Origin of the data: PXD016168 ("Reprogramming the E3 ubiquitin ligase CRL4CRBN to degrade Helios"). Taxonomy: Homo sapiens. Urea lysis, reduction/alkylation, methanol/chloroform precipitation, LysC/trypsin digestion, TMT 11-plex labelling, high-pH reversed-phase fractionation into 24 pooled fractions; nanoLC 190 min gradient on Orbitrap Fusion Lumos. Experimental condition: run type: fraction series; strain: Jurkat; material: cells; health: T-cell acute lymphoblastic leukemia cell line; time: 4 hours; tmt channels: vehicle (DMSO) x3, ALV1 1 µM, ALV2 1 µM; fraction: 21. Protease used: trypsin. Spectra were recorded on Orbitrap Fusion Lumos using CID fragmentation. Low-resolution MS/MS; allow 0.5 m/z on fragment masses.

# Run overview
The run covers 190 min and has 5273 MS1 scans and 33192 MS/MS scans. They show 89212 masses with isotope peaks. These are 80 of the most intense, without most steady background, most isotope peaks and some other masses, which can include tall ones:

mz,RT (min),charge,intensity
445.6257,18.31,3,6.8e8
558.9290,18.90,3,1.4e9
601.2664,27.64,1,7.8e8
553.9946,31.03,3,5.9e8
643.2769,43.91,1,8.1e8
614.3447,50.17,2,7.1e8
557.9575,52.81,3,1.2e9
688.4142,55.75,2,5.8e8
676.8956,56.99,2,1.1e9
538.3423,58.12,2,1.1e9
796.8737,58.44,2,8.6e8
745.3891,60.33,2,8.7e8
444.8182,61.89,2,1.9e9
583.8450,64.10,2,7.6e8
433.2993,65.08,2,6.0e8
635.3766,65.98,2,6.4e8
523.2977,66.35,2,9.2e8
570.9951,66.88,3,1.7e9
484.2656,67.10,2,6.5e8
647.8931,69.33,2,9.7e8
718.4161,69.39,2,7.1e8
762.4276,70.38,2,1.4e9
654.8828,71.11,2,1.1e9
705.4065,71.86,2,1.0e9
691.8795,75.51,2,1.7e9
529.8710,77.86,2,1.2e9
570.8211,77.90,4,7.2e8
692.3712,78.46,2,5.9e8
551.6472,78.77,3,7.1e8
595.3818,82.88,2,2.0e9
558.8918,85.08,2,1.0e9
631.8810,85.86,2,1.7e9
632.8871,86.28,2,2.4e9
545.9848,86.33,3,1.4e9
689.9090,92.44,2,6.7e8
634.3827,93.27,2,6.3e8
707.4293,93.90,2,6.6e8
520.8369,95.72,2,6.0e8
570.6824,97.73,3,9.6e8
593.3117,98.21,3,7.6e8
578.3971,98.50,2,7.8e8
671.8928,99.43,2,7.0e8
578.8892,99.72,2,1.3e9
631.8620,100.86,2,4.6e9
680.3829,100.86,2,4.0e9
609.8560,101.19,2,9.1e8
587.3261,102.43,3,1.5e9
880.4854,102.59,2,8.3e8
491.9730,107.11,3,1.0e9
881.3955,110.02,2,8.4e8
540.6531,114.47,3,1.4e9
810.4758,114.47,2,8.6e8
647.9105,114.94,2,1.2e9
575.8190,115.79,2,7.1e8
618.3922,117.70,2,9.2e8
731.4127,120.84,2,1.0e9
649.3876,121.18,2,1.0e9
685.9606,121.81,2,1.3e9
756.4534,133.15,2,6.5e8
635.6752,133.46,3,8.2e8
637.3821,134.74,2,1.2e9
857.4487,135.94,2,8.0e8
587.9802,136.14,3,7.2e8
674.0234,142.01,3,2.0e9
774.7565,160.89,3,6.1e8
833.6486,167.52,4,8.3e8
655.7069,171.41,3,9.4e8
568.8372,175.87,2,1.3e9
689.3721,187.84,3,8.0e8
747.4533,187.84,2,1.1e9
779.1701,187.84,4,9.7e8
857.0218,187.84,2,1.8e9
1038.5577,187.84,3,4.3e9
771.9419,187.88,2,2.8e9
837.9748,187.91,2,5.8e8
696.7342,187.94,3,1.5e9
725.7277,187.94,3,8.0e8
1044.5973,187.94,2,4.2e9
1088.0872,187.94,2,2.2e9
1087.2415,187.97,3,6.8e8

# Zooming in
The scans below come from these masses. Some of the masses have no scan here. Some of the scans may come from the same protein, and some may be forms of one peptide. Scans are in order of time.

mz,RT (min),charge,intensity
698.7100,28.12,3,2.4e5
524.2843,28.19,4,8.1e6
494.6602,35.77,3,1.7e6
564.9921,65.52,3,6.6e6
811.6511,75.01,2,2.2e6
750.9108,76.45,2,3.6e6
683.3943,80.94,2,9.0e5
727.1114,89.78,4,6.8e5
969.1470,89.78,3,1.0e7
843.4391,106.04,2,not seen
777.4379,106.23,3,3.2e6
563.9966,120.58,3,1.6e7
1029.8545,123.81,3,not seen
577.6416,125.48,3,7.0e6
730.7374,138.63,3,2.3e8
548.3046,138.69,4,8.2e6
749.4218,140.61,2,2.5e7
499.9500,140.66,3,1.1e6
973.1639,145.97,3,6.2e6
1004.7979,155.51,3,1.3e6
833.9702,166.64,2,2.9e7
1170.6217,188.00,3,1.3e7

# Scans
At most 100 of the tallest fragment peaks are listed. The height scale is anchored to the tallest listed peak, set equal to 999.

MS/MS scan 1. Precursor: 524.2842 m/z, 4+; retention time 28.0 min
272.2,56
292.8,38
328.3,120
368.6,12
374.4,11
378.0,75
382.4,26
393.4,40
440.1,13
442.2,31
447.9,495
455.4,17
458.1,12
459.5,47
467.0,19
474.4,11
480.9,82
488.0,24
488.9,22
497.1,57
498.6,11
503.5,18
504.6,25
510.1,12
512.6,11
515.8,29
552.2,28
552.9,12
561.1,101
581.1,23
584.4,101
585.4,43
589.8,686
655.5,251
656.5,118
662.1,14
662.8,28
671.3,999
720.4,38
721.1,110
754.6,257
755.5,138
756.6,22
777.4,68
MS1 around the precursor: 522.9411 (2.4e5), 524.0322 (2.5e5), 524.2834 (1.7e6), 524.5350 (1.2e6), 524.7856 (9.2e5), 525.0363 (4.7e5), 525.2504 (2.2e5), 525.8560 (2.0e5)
Ions assigned: 382.4 is y4++, 561.1 is y7++, 589.8 is y8++, 671.3 is y9++, 447.9 is y9+++, 720.4 is y10++, 480.9 is y10+++, 584.4 is b3, 655.5 is b4, 328.3 is b4++, 754.6 is b5, 585.4 is b3 iso1, 656.5 is b4 iso1, 755.5 is b5 iso1
Ranking:
* [TMT6plex]-PQEAVYGQNDIHHK[TMT6plex] (prob. 0.99)
Source protein: Ras GTPase-activating protein-binding protein 2 (G3BP2, Q9UN86)

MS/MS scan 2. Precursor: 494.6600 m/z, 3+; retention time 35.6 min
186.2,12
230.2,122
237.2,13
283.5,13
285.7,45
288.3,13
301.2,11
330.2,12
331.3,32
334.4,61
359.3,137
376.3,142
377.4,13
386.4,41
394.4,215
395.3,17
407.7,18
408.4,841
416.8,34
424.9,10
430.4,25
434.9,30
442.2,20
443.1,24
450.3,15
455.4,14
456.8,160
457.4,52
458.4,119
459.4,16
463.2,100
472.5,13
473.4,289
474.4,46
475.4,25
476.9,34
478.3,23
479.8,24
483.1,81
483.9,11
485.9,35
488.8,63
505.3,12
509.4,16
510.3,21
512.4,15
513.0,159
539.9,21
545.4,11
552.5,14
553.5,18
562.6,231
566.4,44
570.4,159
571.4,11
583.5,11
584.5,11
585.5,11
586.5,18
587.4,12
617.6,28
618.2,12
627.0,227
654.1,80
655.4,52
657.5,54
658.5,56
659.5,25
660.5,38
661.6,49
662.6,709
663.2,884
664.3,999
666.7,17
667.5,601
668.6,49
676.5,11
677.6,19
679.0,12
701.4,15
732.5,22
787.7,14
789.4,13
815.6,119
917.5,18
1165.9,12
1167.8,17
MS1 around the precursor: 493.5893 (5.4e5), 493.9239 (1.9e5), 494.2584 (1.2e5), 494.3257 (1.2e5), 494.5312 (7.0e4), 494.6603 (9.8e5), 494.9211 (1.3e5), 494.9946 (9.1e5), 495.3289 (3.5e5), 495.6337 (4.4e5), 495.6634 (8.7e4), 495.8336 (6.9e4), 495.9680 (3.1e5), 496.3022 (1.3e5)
Ions assigned: 376.3 is y1, 473.4 is y2, 570.4 is y3, 285.7 is y3++, 667.5 is y4, 334.4 is y4++, 513.0 is y5++, 562.6 is y6++, 359.3 is b1, 458.4 is b2, 815.6 is b3, 408.4 is b3++, 456.8 is b4++, 331.3 is a1, 430.4 is a2, 488.8 is parent-H2O+++, 377.4 is y1 iso1, 459.4 is b2 iso1, 474.4 is y2 iso1, 571.4 is y3 iso1, 668.6 is y4 iso1
Ranking:
* [TMT6plex]-EVK[TMT6plex]PPPK[TMT6plex] (prob. 0.99)
Source protein: Mediator of RNA polymerase II transcription subunit 12 (MED12, Q93074)

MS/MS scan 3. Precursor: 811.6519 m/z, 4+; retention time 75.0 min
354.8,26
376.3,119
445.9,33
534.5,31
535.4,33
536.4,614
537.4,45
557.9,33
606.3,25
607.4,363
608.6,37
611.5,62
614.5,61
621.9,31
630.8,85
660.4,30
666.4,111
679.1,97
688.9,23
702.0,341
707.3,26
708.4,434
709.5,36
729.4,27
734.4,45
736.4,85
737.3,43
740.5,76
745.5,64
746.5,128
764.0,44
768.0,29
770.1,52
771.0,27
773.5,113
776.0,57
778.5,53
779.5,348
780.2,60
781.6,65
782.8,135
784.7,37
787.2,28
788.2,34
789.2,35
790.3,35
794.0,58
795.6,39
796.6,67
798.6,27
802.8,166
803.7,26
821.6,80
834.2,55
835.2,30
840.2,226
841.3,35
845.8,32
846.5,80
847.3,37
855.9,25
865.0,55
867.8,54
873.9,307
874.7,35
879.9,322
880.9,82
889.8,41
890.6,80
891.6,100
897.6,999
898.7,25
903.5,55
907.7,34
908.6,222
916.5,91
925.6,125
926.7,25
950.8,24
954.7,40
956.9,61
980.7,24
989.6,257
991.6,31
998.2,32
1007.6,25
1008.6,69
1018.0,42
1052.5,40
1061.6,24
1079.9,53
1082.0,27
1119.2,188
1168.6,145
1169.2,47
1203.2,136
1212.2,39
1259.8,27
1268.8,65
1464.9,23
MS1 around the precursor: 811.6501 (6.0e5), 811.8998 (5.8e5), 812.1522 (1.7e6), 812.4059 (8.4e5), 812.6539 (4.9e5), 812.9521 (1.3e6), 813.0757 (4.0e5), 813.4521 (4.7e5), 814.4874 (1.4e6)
Ions assigned: 376.3 is y1, 536.4 is y2, 607.4 is y3, 708.4 is y4, 821.6 is y5, 908.6 is y6, 1007.6 is y7, 630.8 is b7++, 666.4 is b8++, 702.0 is b9++, 846.5 is b12++, 925.6 is b14++, 1018.0 is b16++, 1061.6 is b17++, 1119.2 is b18++, 1168.6 is b19++, 1212.2 is b20++, 1268.8 is b21++, 891.6 is y6-NH3, 736.4 is b10-H2O++, 916.5 is b14-H2O++, 1203.2 is b20-H2O++, 989.6 is b15++ or y7-H2O, 537.4 is y2 iso1, 608.6 is y3 iso1, 709.5 is y4 iso1
Ranking:
* [TMT6plex]-K[TMT6plex]GGSY[Phospho]TQAASSDSAQGSDVSLTAC[Carbamidomethyl]K[TMT6plex] (prob. 0.90)
Source protein: HLA class I histocompatibility antigen, A alpha chain (HLA-A, P04439)

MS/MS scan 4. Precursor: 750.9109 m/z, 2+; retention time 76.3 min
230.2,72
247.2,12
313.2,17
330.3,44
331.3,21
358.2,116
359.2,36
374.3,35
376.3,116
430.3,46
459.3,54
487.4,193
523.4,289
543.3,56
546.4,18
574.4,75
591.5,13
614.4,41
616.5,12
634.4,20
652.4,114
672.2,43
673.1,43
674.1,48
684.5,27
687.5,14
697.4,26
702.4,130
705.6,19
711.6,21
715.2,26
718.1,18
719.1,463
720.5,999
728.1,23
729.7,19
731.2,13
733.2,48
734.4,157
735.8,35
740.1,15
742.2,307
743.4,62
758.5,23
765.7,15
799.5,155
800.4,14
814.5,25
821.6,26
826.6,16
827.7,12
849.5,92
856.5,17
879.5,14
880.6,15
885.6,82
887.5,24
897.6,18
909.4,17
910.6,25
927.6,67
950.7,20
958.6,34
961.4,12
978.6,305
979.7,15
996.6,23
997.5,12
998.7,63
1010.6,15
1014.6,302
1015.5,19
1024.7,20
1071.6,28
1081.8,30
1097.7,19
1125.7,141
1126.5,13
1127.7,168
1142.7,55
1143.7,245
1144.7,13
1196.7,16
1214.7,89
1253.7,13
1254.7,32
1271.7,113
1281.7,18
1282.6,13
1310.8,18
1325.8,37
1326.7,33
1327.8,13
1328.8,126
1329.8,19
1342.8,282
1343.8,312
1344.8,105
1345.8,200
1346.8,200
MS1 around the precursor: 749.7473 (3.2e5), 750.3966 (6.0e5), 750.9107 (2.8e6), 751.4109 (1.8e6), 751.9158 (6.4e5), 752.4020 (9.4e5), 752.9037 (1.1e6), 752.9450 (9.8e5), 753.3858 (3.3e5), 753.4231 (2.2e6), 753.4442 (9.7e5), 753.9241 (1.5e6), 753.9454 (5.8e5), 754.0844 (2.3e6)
Ions assigned: 376.3 is y1, 523.4 is y2, 652.4 is y3, 799.5 is y4, 927.6 is y5, 1014.6 is y6, 1143.7 is y7, 358.2 is b1, 487.4 is b2, 574.4 is b3, 702.4 is b4, 849.5 is b5, 978.6 is b6, 634.4 is y3-H2O, 910.6 is y5-NH3, 996.6 is y6-H2O, 684.5 is b4-H2O, 330.3 is a1, 459.3 is a2, 821.6 is a5, 1125.7 is b7 or y7-H2O, 742.2 is parent-H2O++, 800.4 is y4 iso1, 979.7 is b6 iso1, 1015.5 is y6 iso1, 1144.7 is y7 iso1
Ranking:
* [TMT6plex]-QESQFEFK[TMT6plex] (prob. 0.99)
Source protein: Membrane-associated guanylate kinase, WW and PDZ domain-containing protein 1 (MAGI1, Q96QZ7)

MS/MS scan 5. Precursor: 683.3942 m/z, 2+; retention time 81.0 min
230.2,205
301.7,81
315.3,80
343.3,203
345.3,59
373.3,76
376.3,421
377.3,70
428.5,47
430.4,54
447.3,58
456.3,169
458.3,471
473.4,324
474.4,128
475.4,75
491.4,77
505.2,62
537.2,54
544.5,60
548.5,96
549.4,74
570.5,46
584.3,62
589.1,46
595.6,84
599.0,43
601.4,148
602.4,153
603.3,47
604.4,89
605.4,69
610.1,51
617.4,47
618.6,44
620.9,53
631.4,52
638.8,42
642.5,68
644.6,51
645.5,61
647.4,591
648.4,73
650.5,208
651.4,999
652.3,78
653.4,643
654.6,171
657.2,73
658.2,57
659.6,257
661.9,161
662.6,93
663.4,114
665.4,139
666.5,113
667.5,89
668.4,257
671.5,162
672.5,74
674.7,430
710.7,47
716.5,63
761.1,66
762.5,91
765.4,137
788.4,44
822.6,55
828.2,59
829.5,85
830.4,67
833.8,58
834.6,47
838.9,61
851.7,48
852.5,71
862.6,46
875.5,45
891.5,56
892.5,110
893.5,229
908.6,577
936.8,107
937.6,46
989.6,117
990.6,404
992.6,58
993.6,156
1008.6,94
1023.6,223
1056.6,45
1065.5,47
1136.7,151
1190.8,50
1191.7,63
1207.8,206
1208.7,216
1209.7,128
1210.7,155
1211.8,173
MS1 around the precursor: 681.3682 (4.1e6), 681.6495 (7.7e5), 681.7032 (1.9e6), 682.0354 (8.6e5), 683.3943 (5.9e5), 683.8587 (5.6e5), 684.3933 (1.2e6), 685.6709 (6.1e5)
Ions assigned: no ion series assigned
Ranking: none found

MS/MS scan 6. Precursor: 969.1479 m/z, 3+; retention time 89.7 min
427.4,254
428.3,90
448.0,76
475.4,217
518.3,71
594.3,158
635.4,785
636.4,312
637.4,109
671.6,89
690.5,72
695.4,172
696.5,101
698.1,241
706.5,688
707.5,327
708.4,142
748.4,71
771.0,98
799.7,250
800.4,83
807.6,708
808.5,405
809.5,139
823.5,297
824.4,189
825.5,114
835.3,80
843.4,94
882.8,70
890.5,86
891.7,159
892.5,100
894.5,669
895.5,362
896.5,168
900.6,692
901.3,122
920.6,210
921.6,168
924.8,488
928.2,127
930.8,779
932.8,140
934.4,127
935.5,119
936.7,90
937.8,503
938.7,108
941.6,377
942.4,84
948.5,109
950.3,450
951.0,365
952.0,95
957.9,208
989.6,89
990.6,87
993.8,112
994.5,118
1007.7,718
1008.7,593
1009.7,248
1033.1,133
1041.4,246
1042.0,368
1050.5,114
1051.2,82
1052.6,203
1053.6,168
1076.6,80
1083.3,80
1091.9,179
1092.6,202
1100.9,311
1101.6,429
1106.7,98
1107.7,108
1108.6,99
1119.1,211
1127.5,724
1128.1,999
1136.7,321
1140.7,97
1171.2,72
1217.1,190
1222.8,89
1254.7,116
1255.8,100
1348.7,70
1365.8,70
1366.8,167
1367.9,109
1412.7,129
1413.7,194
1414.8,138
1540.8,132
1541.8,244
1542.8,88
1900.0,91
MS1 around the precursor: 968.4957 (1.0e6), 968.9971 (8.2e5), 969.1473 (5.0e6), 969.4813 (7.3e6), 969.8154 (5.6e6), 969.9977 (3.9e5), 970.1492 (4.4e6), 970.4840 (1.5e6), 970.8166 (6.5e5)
Ions assigned: 475.4 is y2, 635.4 is y3, 706.5 is y4, 807.6 is y5, 920.6 is y6, 1007.7 is y7, 1106.7 is y8, 1365.8 is y11, 1042.0 is y19++, 594.3 is b4, 695.4 is b5, 823.5 is b6, 894.5 is b7, 448.0 is b7++, 1052.6 is b9, 1254.7 is b11, 671.6 is b12++, 1412.7 is b13, 1540.8 is b14, 771.0 is b14++, 799.7 is b15++, 900.6 is b17++, 950.3 is b18++, 993.8 is b19++, 1100.9 is b21++, 989.6 is y7-H2O, 1348.7 is y11-NH3, 698.1 is b13-H2O++, 891.7 is b17-H2O++, 636.4 is y3 iso1, 696.5 is b5 iso1, 707.5 is y4 iso1, 808.5 is y5 iso1, 824.4 is b6 iso1, 895.5 is b7 iso1, 1053.6 is b9 iso1, 1255.8 is b11 iso1
Ranking:
* [TMT6plex]-GGSYTQAASSDSAQGSDVSLTAC[Carbamidomethyl]K[TMT6plex]V (prob. 0.99)
Source protein: HLA class I histocompatibility antigen, A alpha chain (HLA-A, P04439)

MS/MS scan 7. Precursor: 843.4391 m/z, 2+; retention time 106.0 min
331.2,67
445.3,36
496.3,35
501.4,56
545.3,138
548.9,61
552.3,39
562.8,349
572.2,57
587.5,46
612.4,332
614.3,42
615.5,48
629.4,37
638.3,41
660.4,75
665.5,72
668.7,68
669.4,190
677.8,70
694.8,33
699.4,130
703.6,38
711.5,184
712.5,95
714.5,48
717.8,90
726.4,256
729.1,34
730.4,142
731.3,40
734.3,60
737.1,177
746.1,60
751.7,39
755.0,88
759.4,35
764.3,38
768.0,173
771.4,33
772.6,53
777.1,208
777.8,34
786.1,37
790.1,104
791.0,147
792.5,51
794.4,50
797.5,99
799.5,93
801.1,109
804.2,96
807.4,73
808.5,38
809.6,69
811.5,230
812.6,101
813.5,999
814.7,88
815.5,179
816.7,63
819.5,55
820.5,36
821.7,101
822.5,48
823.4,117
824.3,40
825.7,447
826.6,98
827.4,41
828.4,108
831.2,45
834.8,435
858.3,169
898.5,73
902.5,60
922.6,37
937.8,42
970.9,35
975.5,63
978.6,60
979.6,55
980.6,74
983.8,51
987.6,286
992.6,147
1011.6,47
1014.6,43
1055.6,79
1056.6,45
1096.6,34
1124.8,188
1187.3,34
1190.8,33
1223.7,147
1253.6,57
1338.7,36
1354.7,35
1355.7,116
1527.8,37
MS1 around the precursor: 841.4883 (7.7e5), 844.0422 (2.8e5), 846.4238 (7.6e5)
Ions assigned: 699.4 is y6, 828.4 is y7, 975.5 is y8, 1355.7 is y12, 612.4 is b4, 711.5 is b5, 987.6 is b7, 1124.8 is b8, 562.8 is b8++, 1223.7 is b9, 726.4 is b11++, 777.1 is b12++, 445.3 is y4-H2O, 545.3 is y5-NH3, 811.5 is y7-NH3, 1338.7 is y12-NH3, 669.4 is b10++ or y12-H2O++, 834.8 is parent-H2O++, 712.5 is b5 iso1, 812.6 is y7-NH3 iso1
Ranking:
* [TMT6plex]-TPALVFEHVNNTD (prob. 0.99)
Source protein: Casein kinase II subunit alpha (CSNK2A1, P68400) (or a close relative)

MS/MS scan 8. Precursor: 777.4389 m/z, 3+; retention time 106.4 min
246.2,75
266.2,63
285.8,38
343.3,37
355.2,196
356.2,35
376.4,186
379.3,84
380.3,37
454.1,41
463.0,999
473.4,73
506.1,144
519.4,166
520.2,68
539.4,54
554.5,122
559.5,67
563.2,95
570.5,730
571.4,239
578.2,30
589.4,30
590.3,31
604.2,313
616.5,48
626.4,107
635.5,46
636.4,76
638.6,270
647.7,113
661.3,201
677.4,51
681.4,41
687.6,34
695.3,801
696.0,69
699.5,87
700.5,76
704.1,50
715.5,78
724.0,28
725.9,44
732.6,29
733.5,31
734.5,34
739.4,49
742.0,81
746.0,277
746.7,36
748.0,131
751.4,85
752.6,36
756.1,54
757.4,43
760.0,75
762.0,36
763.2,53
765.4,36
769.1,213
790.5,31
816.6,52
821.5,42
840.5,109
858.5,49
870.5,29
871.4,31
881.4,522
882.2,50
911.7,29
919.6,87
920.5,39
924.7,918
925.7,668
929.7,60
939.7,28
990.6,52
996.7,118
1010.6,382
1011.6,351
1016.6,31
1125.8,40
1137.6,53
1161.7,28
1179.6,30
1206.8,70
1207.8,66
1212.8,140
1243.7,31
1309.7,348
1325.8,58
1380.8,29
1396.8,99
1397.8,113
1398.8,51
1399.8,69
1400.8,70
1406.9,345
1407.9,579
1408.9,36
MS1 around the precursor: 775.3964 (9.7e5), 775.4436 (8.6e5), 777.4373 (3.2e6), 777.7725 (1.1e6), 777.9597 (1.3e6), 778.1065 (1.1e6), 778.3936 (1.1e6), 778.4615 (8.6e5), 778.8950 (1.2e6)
Ions assigned: 376.4 is y1, 473.4 is y2, 570.5 is y3, 285.8 is y3++, 699.5 is y4, 924.7 is y6, 463.0 is y6++, 563.2 is y8++, 661.3 is y10++, 616.5 is b4, 1010.6 is b8, 506.1 is b8++, 554.5 is b9++, 1206.8 is b10, 604.2 is b10++, 647.7 is b11++, 1406.9 is b12, 704.1 is b12++, 816.6 is b14++, 881.4 is b15++, 638.6 is b11-H2O++, 695.3 is b12-H2O++, 519.4 is b3 or y7++, 571.4 is y3 iso1, 925.7 is y6 iso1, 1207.8 is b10 iso1
Ranking:
* [TMT6plex]-STTPPPAEPVSLPQEPPK[TMT6plex] (prob. 0.98)
Source protein: Ras GTPase-activating protein-binding protein 2 (G3BP2, Q9UN86)

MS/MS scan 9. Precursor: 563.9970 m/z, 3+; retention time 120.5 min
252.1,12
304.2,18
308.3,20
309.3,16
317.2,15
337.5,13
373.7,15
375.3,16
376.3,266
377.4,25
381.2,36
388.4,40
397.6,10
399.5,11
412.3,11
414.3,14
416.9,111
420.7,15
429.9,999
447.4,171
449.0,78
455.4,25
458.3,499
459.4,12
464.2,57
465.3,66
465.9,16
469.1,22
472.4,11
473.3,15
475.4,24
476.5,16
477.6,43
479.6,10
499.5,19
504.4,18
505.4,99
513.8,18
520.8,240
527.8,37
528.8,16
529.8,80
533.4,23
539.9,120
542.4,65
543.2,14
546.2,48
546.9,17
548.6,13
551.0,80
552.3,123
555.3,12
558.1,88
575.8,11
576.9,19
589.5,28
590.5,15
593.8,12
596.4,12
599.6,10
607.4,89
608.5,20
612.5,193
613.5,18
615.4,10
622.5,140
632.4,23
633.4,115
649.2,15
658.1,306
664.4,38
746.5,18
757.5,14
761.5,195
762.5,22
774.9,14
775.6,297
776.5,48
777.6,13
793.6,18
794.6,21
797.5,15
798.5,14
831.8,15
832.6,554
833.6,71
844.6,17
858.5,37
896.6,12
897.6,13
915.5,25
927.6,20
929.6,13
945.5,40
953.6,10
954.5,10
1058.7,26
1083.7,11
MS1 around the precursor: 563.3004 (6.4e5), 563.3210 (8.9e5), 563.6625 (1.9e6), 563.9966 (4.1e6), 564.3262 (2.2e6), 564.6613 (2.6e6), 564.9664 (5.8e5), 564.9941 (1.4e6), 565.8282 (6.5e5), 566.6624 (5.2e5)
Ions assigned: 376.3 is y1, 447.4 is y2, 607.4 is y3, 664.4 is y4, 761.5 is y5, 381.2 is y5++, 858.5 is y6, 429.9 is y6++, 915.5 is y7, 458.3 is y7++, 539.9 is y8++, 612.5 is b4, 775.6 is b5, 832.6 is b6, 416.9 is b6++, 465.3 is b7++, 542.4 is b9++, 622.5 is b10++, 658.1 is b11++, 589.5 is y3-H2O, 533.4 is b9-H2O++, 558.1 is parent-H2O+++, 377.4 is y1 iso1, 590.5 is y3-H2O iso1, 608.5 is y3 iso1, 613.5 is b4 iso1, 762.5 is y5 iso1, 776.5 is b5 iso1, 833.6 is b6 iso1
Ranking:
* [TMT6plex]-GVLLYGPPGC[Carbamidomethyl]AK[TMT6plex] (prob. 0.99)
Source protein: ATPase family gene 2 protein homolog B (AFG2B, Q9BVQ7)

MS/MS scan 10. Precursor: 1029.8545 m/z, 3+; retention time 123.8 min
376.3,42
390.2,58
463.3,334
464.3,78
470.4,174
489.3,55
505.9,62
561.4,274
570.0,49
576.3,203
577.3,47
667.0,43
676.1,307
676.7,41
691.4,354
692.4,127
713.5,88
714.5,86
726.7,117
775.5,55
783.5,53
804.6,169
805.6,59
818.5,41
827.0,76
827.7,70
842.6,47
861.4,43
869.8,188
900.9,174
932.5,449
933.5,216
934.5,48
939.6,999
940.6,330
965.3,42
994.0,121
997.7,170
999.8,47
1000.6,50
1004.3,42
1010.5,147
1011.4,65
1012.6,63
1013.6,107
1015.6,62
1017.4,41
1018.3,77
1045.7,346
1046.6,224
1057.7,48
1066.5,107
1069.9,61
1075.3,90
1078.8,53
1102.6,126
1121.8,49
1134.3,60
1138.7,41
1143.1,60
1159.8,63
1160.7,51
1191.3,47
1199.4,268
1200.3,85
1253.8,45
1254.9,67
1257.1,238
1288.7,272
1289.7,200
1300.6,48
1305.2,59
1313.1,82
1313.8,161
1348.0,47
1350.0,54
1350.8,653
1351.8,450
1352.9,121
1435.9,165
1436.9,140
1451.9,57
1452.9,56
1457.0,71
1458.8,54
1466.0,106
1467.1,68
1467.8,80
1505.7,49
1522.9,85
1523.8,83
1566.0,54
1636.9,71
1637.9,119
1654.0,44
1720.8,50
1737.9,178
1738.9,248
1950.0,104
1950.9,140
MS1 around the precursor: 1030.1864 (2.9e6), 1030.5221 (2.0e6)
Ions assigned: 376.3 is y1, 463.3 is y2, 713.5 is y4, 842.6 is y5, 939.6 is y6, 470.4 is y6++, 505.9 is y7++, 1138.7 is y8, 570.0 is y8++, 1253.8 is y9, 1350.8 is y10, 676.1 is y10++, 1451.9 is y11, 726.7 is y11++, 1566.0 is y12, 783.5 is y12++, 827.0 is y13++, 965.3 is y15++, 994.0 is y16++, 1078.8 is y18++, 1199.4 is y20++, 1350.0 is y23++, 390.2 is b1, 489.3 is b2, 576.3 is b3, 691.4 is b4, 804.6 is b5, 932.5 is b6, 1045.7 is b7, 1102.6 is b8, 1159.8 is b9, 1288.7 is b10, 1435.9 is b11, 1522.9 is b12, 1636.9 is b13, 1737.9 is b14, 869.8 is b14++, 1950.0 is b16, 1075.3 is b18++, 1313.1 is b22++, 464.3 is y2 iso1, 577.3 is b3 iso1, 692.4 is b4 iso1, 805.6 is b5 iso1, 933.5 is b6 iso1, 940.6 is y6 iso1, 1046.6 is b7 iso1, 1160.7 is b9 iso1, 1289.7 is b10 iso1, 1351.8 is y10 iso1, 1436.9 is b11 iso1, 1452.9 is y11 iso1, 1523.8 is b12 iso1, 1950.9 is b16 iso1
Ranking:
* [TMT6plex]-C[Carbamidomethyl]VSDLQIGGEFSNTPDQAPEHISK[TMT6plex] (prob. 0.99)
Source protein: snRNA-activating protein complex subunit 3 (SNAPC3, Q92966)

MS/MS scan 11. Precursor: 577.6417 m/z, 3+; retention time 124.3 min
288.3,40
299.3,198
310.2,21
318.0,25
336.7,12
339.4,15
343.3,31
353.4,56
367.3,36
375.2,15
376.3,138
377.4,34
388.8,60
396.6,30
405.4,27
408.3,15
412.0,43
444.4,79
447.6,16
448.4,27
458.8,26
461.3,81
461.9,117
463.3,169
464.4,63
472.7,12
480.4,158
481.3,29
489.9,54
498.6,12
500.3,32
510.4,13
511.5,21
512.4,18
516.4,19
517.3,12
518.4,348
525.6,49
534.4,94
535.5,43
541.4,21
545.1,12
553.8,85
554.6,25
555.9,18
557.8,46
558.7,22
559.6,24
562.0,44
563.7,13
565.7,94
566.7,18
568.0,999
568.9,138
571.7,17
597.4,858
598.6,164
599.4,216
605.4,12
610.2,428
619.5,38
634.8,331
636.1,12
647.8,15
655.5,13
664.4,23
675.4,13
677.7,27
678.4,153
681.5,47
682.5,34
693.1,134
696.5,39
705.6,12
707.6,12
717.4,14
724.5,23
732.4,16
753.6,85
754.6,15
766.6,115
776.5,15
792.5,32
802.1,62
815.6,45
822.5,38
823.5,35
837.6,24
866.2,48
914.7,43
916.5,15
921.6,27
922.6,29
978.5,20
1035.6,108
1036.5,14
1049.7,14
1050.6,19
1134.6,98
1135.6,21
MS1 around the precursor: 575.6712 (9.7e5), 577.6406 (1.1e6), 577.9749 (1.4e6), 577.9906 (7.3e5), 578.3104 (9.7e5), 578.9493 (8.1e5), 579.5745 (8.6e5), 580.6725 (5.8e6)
Ions assigned: 288.3 is y2, 500.3 is y4, 597.4 is y5, 299.3 is y5++, 696.5 is y6, 753.6 is y7, 343.3 is b1, 541.4 is b3, 815.6 is b6, 978.5 is b7, 489.9 is b7++, 1035.6 is b8, 518.4 is b8++, 1134.6 is b9, 568.0 is b9++, 678.4 is y6-H2O, 598.6 is y5 iso1, 754.6 is y7 iso1, 1036.5 is b8 iso1, 1135.6 is b9 iso1
Ranking:
* [TMT6plex]-LPTGGC[Carbamidomethyl]YGVPPDLR (prob. 0.99)
Source protein: Integrin alpha-4 (ITGA4, P13612)

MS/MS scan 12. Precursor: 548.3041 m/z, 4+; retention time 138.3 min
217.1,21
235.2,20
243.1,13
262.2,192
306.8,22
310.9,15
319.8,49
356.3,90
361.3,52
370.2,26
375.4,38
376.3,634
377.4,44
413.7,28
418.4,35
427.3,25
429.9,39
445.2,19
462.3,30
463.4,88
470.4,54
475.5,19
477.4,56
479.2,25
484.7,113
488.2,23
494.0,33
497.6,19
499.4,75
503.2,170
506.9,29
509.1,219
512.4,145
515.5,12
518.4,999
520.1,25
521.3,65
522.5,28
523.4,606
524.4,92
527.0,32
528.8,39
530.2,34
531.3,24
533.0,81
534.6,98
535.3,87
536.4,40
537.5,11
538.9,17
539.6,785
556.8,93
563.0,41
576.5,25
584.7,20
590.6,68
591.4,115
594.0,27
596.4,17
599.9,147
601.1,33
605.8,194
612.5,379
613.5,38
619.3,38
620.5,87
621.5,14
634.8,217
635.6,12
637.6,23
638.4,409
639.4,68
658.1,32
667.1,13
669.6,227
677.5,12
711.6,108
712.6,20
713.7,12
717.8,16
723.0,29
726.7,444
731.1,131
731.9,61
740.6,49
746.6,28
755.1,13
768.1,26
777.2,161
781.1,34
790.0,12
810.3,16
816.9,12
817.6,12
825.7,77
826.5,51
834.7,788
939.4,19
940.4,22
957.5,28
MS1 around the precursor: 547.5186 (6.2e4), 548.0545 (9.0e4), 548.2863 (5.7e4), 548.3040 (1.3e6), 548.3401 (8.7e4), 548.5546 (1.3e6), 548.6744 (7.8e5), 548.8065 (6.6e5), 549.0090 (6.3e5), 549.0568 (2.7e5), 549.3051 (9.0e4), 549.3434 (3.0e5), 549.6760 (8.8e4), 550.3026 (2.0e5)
Against scan 7, this peptide measures about 504.32 Da heavier. Shared peaks include scan 7's b5, b8++, b11++ and b12++.
Ions assigned: 376.3 is y1, 523.4 is y2, 262.2 is y2++, 638.4 is y3, 740.6 is y10++, 499.4 is b3, 711.6 is b5, 356.3 is b5++, 563.0 is b8++, 669.6 is b10++, 726.7 is b11++, 777.2 is b12++, 834.7 is b13++, 620.5 is y3-H2O, 612.5 is b4 or b9++, 377.4 is y1 iso1, 524.4 is y2 iso1, 621.5 is y3-H2O iso1, 639.4 is y3 iso1, 712.6 is b5 iso1
Ranking:
* [TMT6plex]-TPALVFEHVNNTDFK[TMT6plex] (prob. 0.99)
Source protein: Casein kinase II subunit alpha (CSNK2A1, P68400) (or a close relative)

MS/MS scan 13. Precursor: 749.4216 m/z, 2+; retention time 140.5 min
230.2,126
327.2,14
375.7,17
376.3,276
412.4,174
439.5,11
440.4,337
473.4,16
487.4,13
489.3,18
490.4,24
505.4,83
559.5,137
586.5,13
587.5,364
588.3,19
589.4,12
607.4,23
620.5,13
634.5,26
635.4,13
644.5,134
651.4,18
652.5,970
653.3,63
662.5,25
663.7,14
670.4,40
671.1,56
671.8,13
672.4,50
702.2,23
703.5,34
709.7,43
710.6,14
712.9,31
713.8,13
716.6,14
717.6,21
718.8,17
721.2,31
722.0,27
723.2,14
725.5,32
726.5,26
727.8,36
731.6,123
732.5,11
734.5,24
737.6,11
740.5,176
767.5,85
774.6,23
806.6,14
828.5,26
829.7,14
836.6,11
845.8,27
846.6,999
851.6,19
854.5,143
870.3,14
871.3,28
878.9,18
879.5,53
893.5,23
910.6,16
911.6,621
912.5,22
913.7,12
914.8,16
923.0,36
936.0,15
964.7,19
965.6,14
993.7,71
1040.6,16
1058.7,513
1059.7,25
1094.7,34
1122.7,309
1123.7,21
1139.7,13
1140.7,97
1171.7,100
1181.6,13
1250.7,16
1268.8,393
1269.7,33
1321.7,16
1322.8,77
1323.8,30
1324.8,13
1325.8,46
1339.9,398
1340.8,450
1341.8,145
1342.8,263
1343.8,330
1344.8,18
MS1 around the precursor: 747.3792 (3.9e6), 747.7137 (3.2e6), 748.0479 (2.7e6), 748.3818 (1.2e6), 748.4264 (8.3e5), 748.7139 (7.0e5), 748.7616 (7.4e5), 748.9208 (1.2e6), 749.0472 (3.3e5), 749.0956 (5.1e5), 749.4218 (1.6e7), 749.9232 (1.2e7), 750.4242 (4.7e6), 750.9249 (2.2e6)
Ions assigned: 376.3 is y1, 505.4 is y2, 652.5 is y3, 767.5 is y4, 854.5 is y5, 911.6 is y6, 1058.7 is y7, 1171.7 is y8, 440.4 is b2, 587.5 is b3, 644.5 is b4, 731.6 is b5, 846.6 is b6, 993.7 is b7, 1122.7 is b8, 634.5 is y3-H2O, 893.5 is y6-H2O, 828.5 is b6-H2O, 412.4 is a2, 559.5 is a3, 703.5 is a5, 1094.7 is a8, 740.5 is parent-H2O++, 588.3 is b3 iso1, 653.3 is y3 iso1, 732.5 is b5 iso1, 912.5 is y6 iso1, 1059.7 is y7 iso1, 1123.7 is b8 iso1
Ranking:
* [TMT6plex]-PLFGSDFEK[TMT6plex] (prob. 0.99)
Source protein: Interferon regulatory factor 2-binding protein 1 (IRF2BP1, Q8IU81)

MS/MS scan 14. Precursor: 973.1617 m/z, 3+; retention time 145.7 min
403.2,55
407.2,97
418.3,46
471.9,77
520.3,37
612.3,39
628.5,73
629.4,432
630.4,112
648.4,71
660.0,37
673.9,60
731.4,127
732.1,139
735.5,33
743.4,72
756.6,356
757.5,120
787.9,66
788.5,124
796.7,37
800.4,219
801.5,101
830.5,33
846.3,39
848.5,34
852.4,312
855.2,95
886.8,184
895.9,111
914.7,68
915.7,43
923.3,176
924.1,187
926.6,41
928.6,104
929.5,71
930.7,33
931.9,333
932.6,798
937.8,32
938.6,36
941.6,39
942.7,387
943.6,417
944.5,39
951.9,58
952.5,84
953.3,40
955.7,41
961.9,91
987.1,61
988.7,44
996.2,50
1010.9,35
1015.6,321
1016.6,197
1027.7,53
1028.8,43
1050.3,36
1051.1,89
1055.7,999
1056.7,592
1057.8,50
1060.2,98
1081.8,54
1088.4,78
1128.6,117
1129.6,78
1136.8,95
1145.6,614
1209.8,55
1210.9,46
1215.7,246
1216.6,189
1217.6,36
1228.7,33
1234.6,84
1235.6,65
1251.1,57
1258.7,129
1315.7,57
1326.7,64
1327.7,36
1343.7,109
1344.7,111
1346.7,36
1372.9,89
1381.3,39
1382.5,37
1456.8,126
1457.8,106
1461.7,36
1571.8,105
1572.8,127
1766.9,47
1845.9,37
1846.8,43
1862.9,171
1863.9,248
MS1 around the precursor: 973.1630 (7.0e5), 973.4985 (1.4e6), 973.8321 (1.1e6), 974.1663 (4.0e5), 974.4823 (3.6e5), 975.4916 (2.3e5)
Ions assigned: 403.2 is y3, 629.4 is y5, 743.4 is y6, 800.4 is y7, 928.6 is y8, 1015.6 is y9, 1128.6 is y10, 1215.7 is y11, 1343.7 is y12, 1456.8 is y13, 1571.8 is y14, 855.2 is y15++, 1862.9 is y17, 931.9 is y17++, 988.7 is y18++, 1081.8 is y19++, 1145.6 is y20++, 418.3 is b2, 628.5 is b4, 756.6 is b5, 942.7 is b6, 1055.7 is b7, 1209.8 is b9, 1346.7 is b10, 1461.7 is b11, 731.4 is b11++, 852.4 is b13++, 895.9 is b14++, 612.3 is y5-NH3, 1326.7 is y12-NH3, 886.8 is b14-H2O++, 1027.7 is a7, 630.4 is y5 iso1, 757.5 is b5 iso1, 801.5 is y7 iso1, 929.5 is y8 iso1, 1016.6 is y9 iso1, 1056.7 is b7 iso1, 1129.6 is y10 iso1, 1210.9 is b9 iso1, 1216.6 is y11 iso1, 1327.7 is y12-NH3 iso1, 1344.7 is y12 iso1, 1457.8 is y13 iso1, 1572.8 is y14 iso1
Ranking:
* [TMT6plex]-STPIQWLPGHDLQSLSQGNPENNR (prob. 0.99)
Source protein: Testis-specific Y-encoded-like protein 5 (TSPYL5, Q86VY4)

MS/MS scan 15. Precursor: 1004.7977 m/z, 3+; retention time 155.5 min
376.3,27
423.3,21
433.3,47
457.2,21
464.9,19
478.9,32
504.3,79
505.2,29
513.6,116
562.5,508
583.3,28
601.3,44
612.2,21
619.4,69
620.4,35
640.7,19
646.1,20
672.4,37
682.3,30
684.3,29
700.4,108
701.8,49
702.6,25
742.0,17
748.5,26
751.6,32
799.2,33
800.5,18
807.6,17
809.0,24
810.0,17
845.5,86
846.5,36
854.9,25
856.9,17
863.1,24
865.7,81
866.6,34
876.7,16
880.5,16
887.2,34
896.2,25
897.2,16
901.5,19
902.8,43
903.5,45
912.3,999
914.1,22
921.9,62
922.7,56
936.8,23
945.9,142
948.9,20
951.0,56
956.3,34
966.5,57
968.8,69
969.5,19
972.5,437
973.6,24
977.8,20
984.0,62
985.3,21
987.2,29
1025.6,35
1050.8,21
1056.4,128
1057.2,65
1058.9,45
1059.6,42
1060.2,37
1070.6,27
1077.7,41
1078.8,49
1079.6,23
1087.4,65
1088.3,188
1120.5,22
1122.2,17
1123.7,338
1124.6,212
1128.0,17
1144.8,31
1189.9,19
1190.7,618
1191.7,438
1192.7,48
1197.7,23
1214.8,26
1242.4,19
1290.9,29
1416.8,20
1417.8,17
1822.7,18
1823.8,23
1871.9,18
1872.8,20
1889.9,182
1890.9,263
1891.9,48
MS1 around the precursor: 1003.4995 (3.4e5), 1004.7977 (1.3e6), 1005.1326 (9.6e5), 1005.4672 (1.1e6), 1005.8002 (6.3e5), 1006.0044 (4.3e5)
Ions assigned: 376.3 is y1, 433.3 is y2, 504.3 is y3, 619.4 is y4, 748.5 is y5, 845.5 is y6, 423.3 is y6++, 1123.7 is y8, 562.5 is y8++, 912.3 is y15++, 1077.7 is b7, 1190.7 is b8, 1416.8 is b10, 1889.9 is b15, 945.9 is b15++, 601.3 is y4-H2O, 513.6 is y8-H3PO4++, 863.1 is y15-H3PO4++, 1059.6 is b7-H2O, 972.5 is parent-H3PO4+++, 505.2 is y3 iso1, 846.5 is y6 iso1, 1124.6 is y8 iso1, 1191.7 is b8 iso1, 1417.8 is b10 iso1, 1890.9 is b15 iso1
Ranking:
* [TMT6plex]-EFNLDDNIPEDDSGVPT[Phospho]PEDAGK[TMT6plex] (prob. 0.99)
Source protein: SAM and SH3 domain-containing protein 3 (SASH3, O75995)

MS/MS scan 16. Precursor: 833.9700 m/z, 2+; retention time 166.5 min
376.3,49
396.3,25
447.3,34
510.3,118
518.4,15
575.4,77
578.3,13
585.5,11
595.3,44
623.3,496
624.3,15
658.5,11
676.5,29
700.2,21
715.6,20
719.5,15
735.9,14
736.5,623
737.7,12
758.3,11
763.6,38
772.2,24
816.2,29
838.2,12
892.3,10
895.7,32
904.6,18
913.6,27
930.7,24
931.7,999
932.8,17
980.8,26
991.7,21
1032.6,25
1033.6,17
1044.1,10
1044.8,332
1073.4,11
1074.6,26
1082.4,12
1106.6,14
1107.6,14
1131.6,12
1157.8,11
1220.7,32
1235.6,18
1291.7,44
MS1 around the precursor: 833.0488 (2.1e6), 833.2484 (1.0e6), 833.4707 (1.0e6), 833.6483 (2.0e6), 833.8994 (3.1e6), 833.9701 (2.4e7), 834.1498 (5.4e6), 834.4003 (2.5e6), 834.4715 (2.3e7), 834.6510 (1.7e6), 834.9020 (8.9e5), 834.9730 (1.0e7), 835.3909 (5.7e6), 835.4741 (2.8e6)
Ions assigned: no ion series assigned
Ranking: no peptide assigned

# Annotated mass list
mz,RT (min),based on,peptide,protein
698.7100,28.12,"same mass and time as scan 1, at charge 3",[TMT6plex]-PQEAVYGQNDIHHK[TMT6plex],G3BP2
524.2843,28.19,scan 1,[TMT6plex]-PQEAVYGQNDIHHK[TMT6plex],G3BP2
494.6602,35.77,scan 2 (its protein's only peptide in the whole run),[TMT6plex]-EVK[TMT6plex]PPPK[TMT6plex],MED12 (rests on one peptide)
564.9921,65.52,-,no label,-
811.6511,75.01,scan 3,[TMT6plex]-K[TMT6plex]GGSY[Phospho]TQAASSDSAQGSDVSLTAC[Carbamidomethyl]K[TMT6plex],HLA-A
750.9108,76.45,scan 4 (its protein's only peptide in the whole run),[TMT6plex]-QESQFEFK[TMT6plex],MAGI1 (rests on one peptide)
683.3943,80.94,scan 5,no label,-
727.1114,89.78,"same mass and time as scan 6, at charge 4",[TMT6plex]-GGSYTQAASSDSAQGSDVSLTAC[Carbamidomethyl]K[TMT6plex]V,HLA-A
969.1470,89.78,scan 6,[TMT6plex]-GGSYTQAASSDSAQGSDVSLTAC[Carbamidomethyl]K[TMT6plex]V,HLA-A
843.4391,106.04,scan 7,[TMT6plex]-TPALVFEHVNNTD,CSNK2A1 (or a close relative)
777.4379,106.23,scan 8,[TMT6plex]-STTPPPAEPVSLPQEPPK[TMT6plex],G3BP2
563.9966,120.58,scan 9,[TMT6plex]-GVLLYGPPGC[Carbamidomethyl]AK[TMT6plex],AFG2B
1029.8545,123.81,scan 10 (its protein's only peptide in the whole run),[TMT6plex]-C[Carbamidomethyl]VSDLQIGGEFSNTPDQAPEHISK[TMT6plex],SNAPC3 (rests on one peptide)
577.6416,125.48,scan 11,[TMT6plex]-LPTGGC[Carbamidomethyl]YGVPPDLR,ITGA4
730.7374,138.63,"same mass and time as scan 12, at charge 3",[TMT6plex]-TPALVFEHVNNTDFK[TMT6plex],CSNK2A1 (or a close relative)
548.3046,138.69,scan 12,[TMT6plex]-TPALVFEHVNNTDFK[TMT6plex],CSNK2A1 (or a close relative)
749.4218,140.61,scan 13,[TMT6plex]-PLFGSDFEK[TMT6plex],IRF2BP1
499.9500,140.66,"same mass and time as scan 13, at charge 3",[TMT6plex]-PLFGSDFEK[TMT6plex],IRF2BP1
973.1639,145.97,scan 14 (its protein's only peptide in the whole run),[TMT6plex]-STPIQWLPGHDLQSLSQGNPENNR,TSPYL5 (rests on one peptide)
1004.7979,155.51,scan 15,[TMT6plex]-EFNLDDNIPEDDSGVPT[Phospho]PEDAGK[TMT6plex],SASH3
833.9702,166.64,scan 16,no label,-
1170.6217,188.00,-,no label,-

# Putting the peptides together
- Scans 1 and 8: 2 peptides of Ras GTPase-activating protein-binding protein 2 (G3BP2, Q9UN86). These scans cover residues 51-64 and 225-242 of its 482 residues.
- Scans 3 and 6: 2 peptides of HLA class I histocompatibility antigen, A alpha chain (HLA-A, P04439). These scans cover residues 340-365 of its 365 residues.
- Scans 7 and 12: 2 peptides of Casein kinase II subunit alpha (CSNK2A1, P68400). These scans cover residues 108-122 of its 391 residues. Each could also come from a close relative.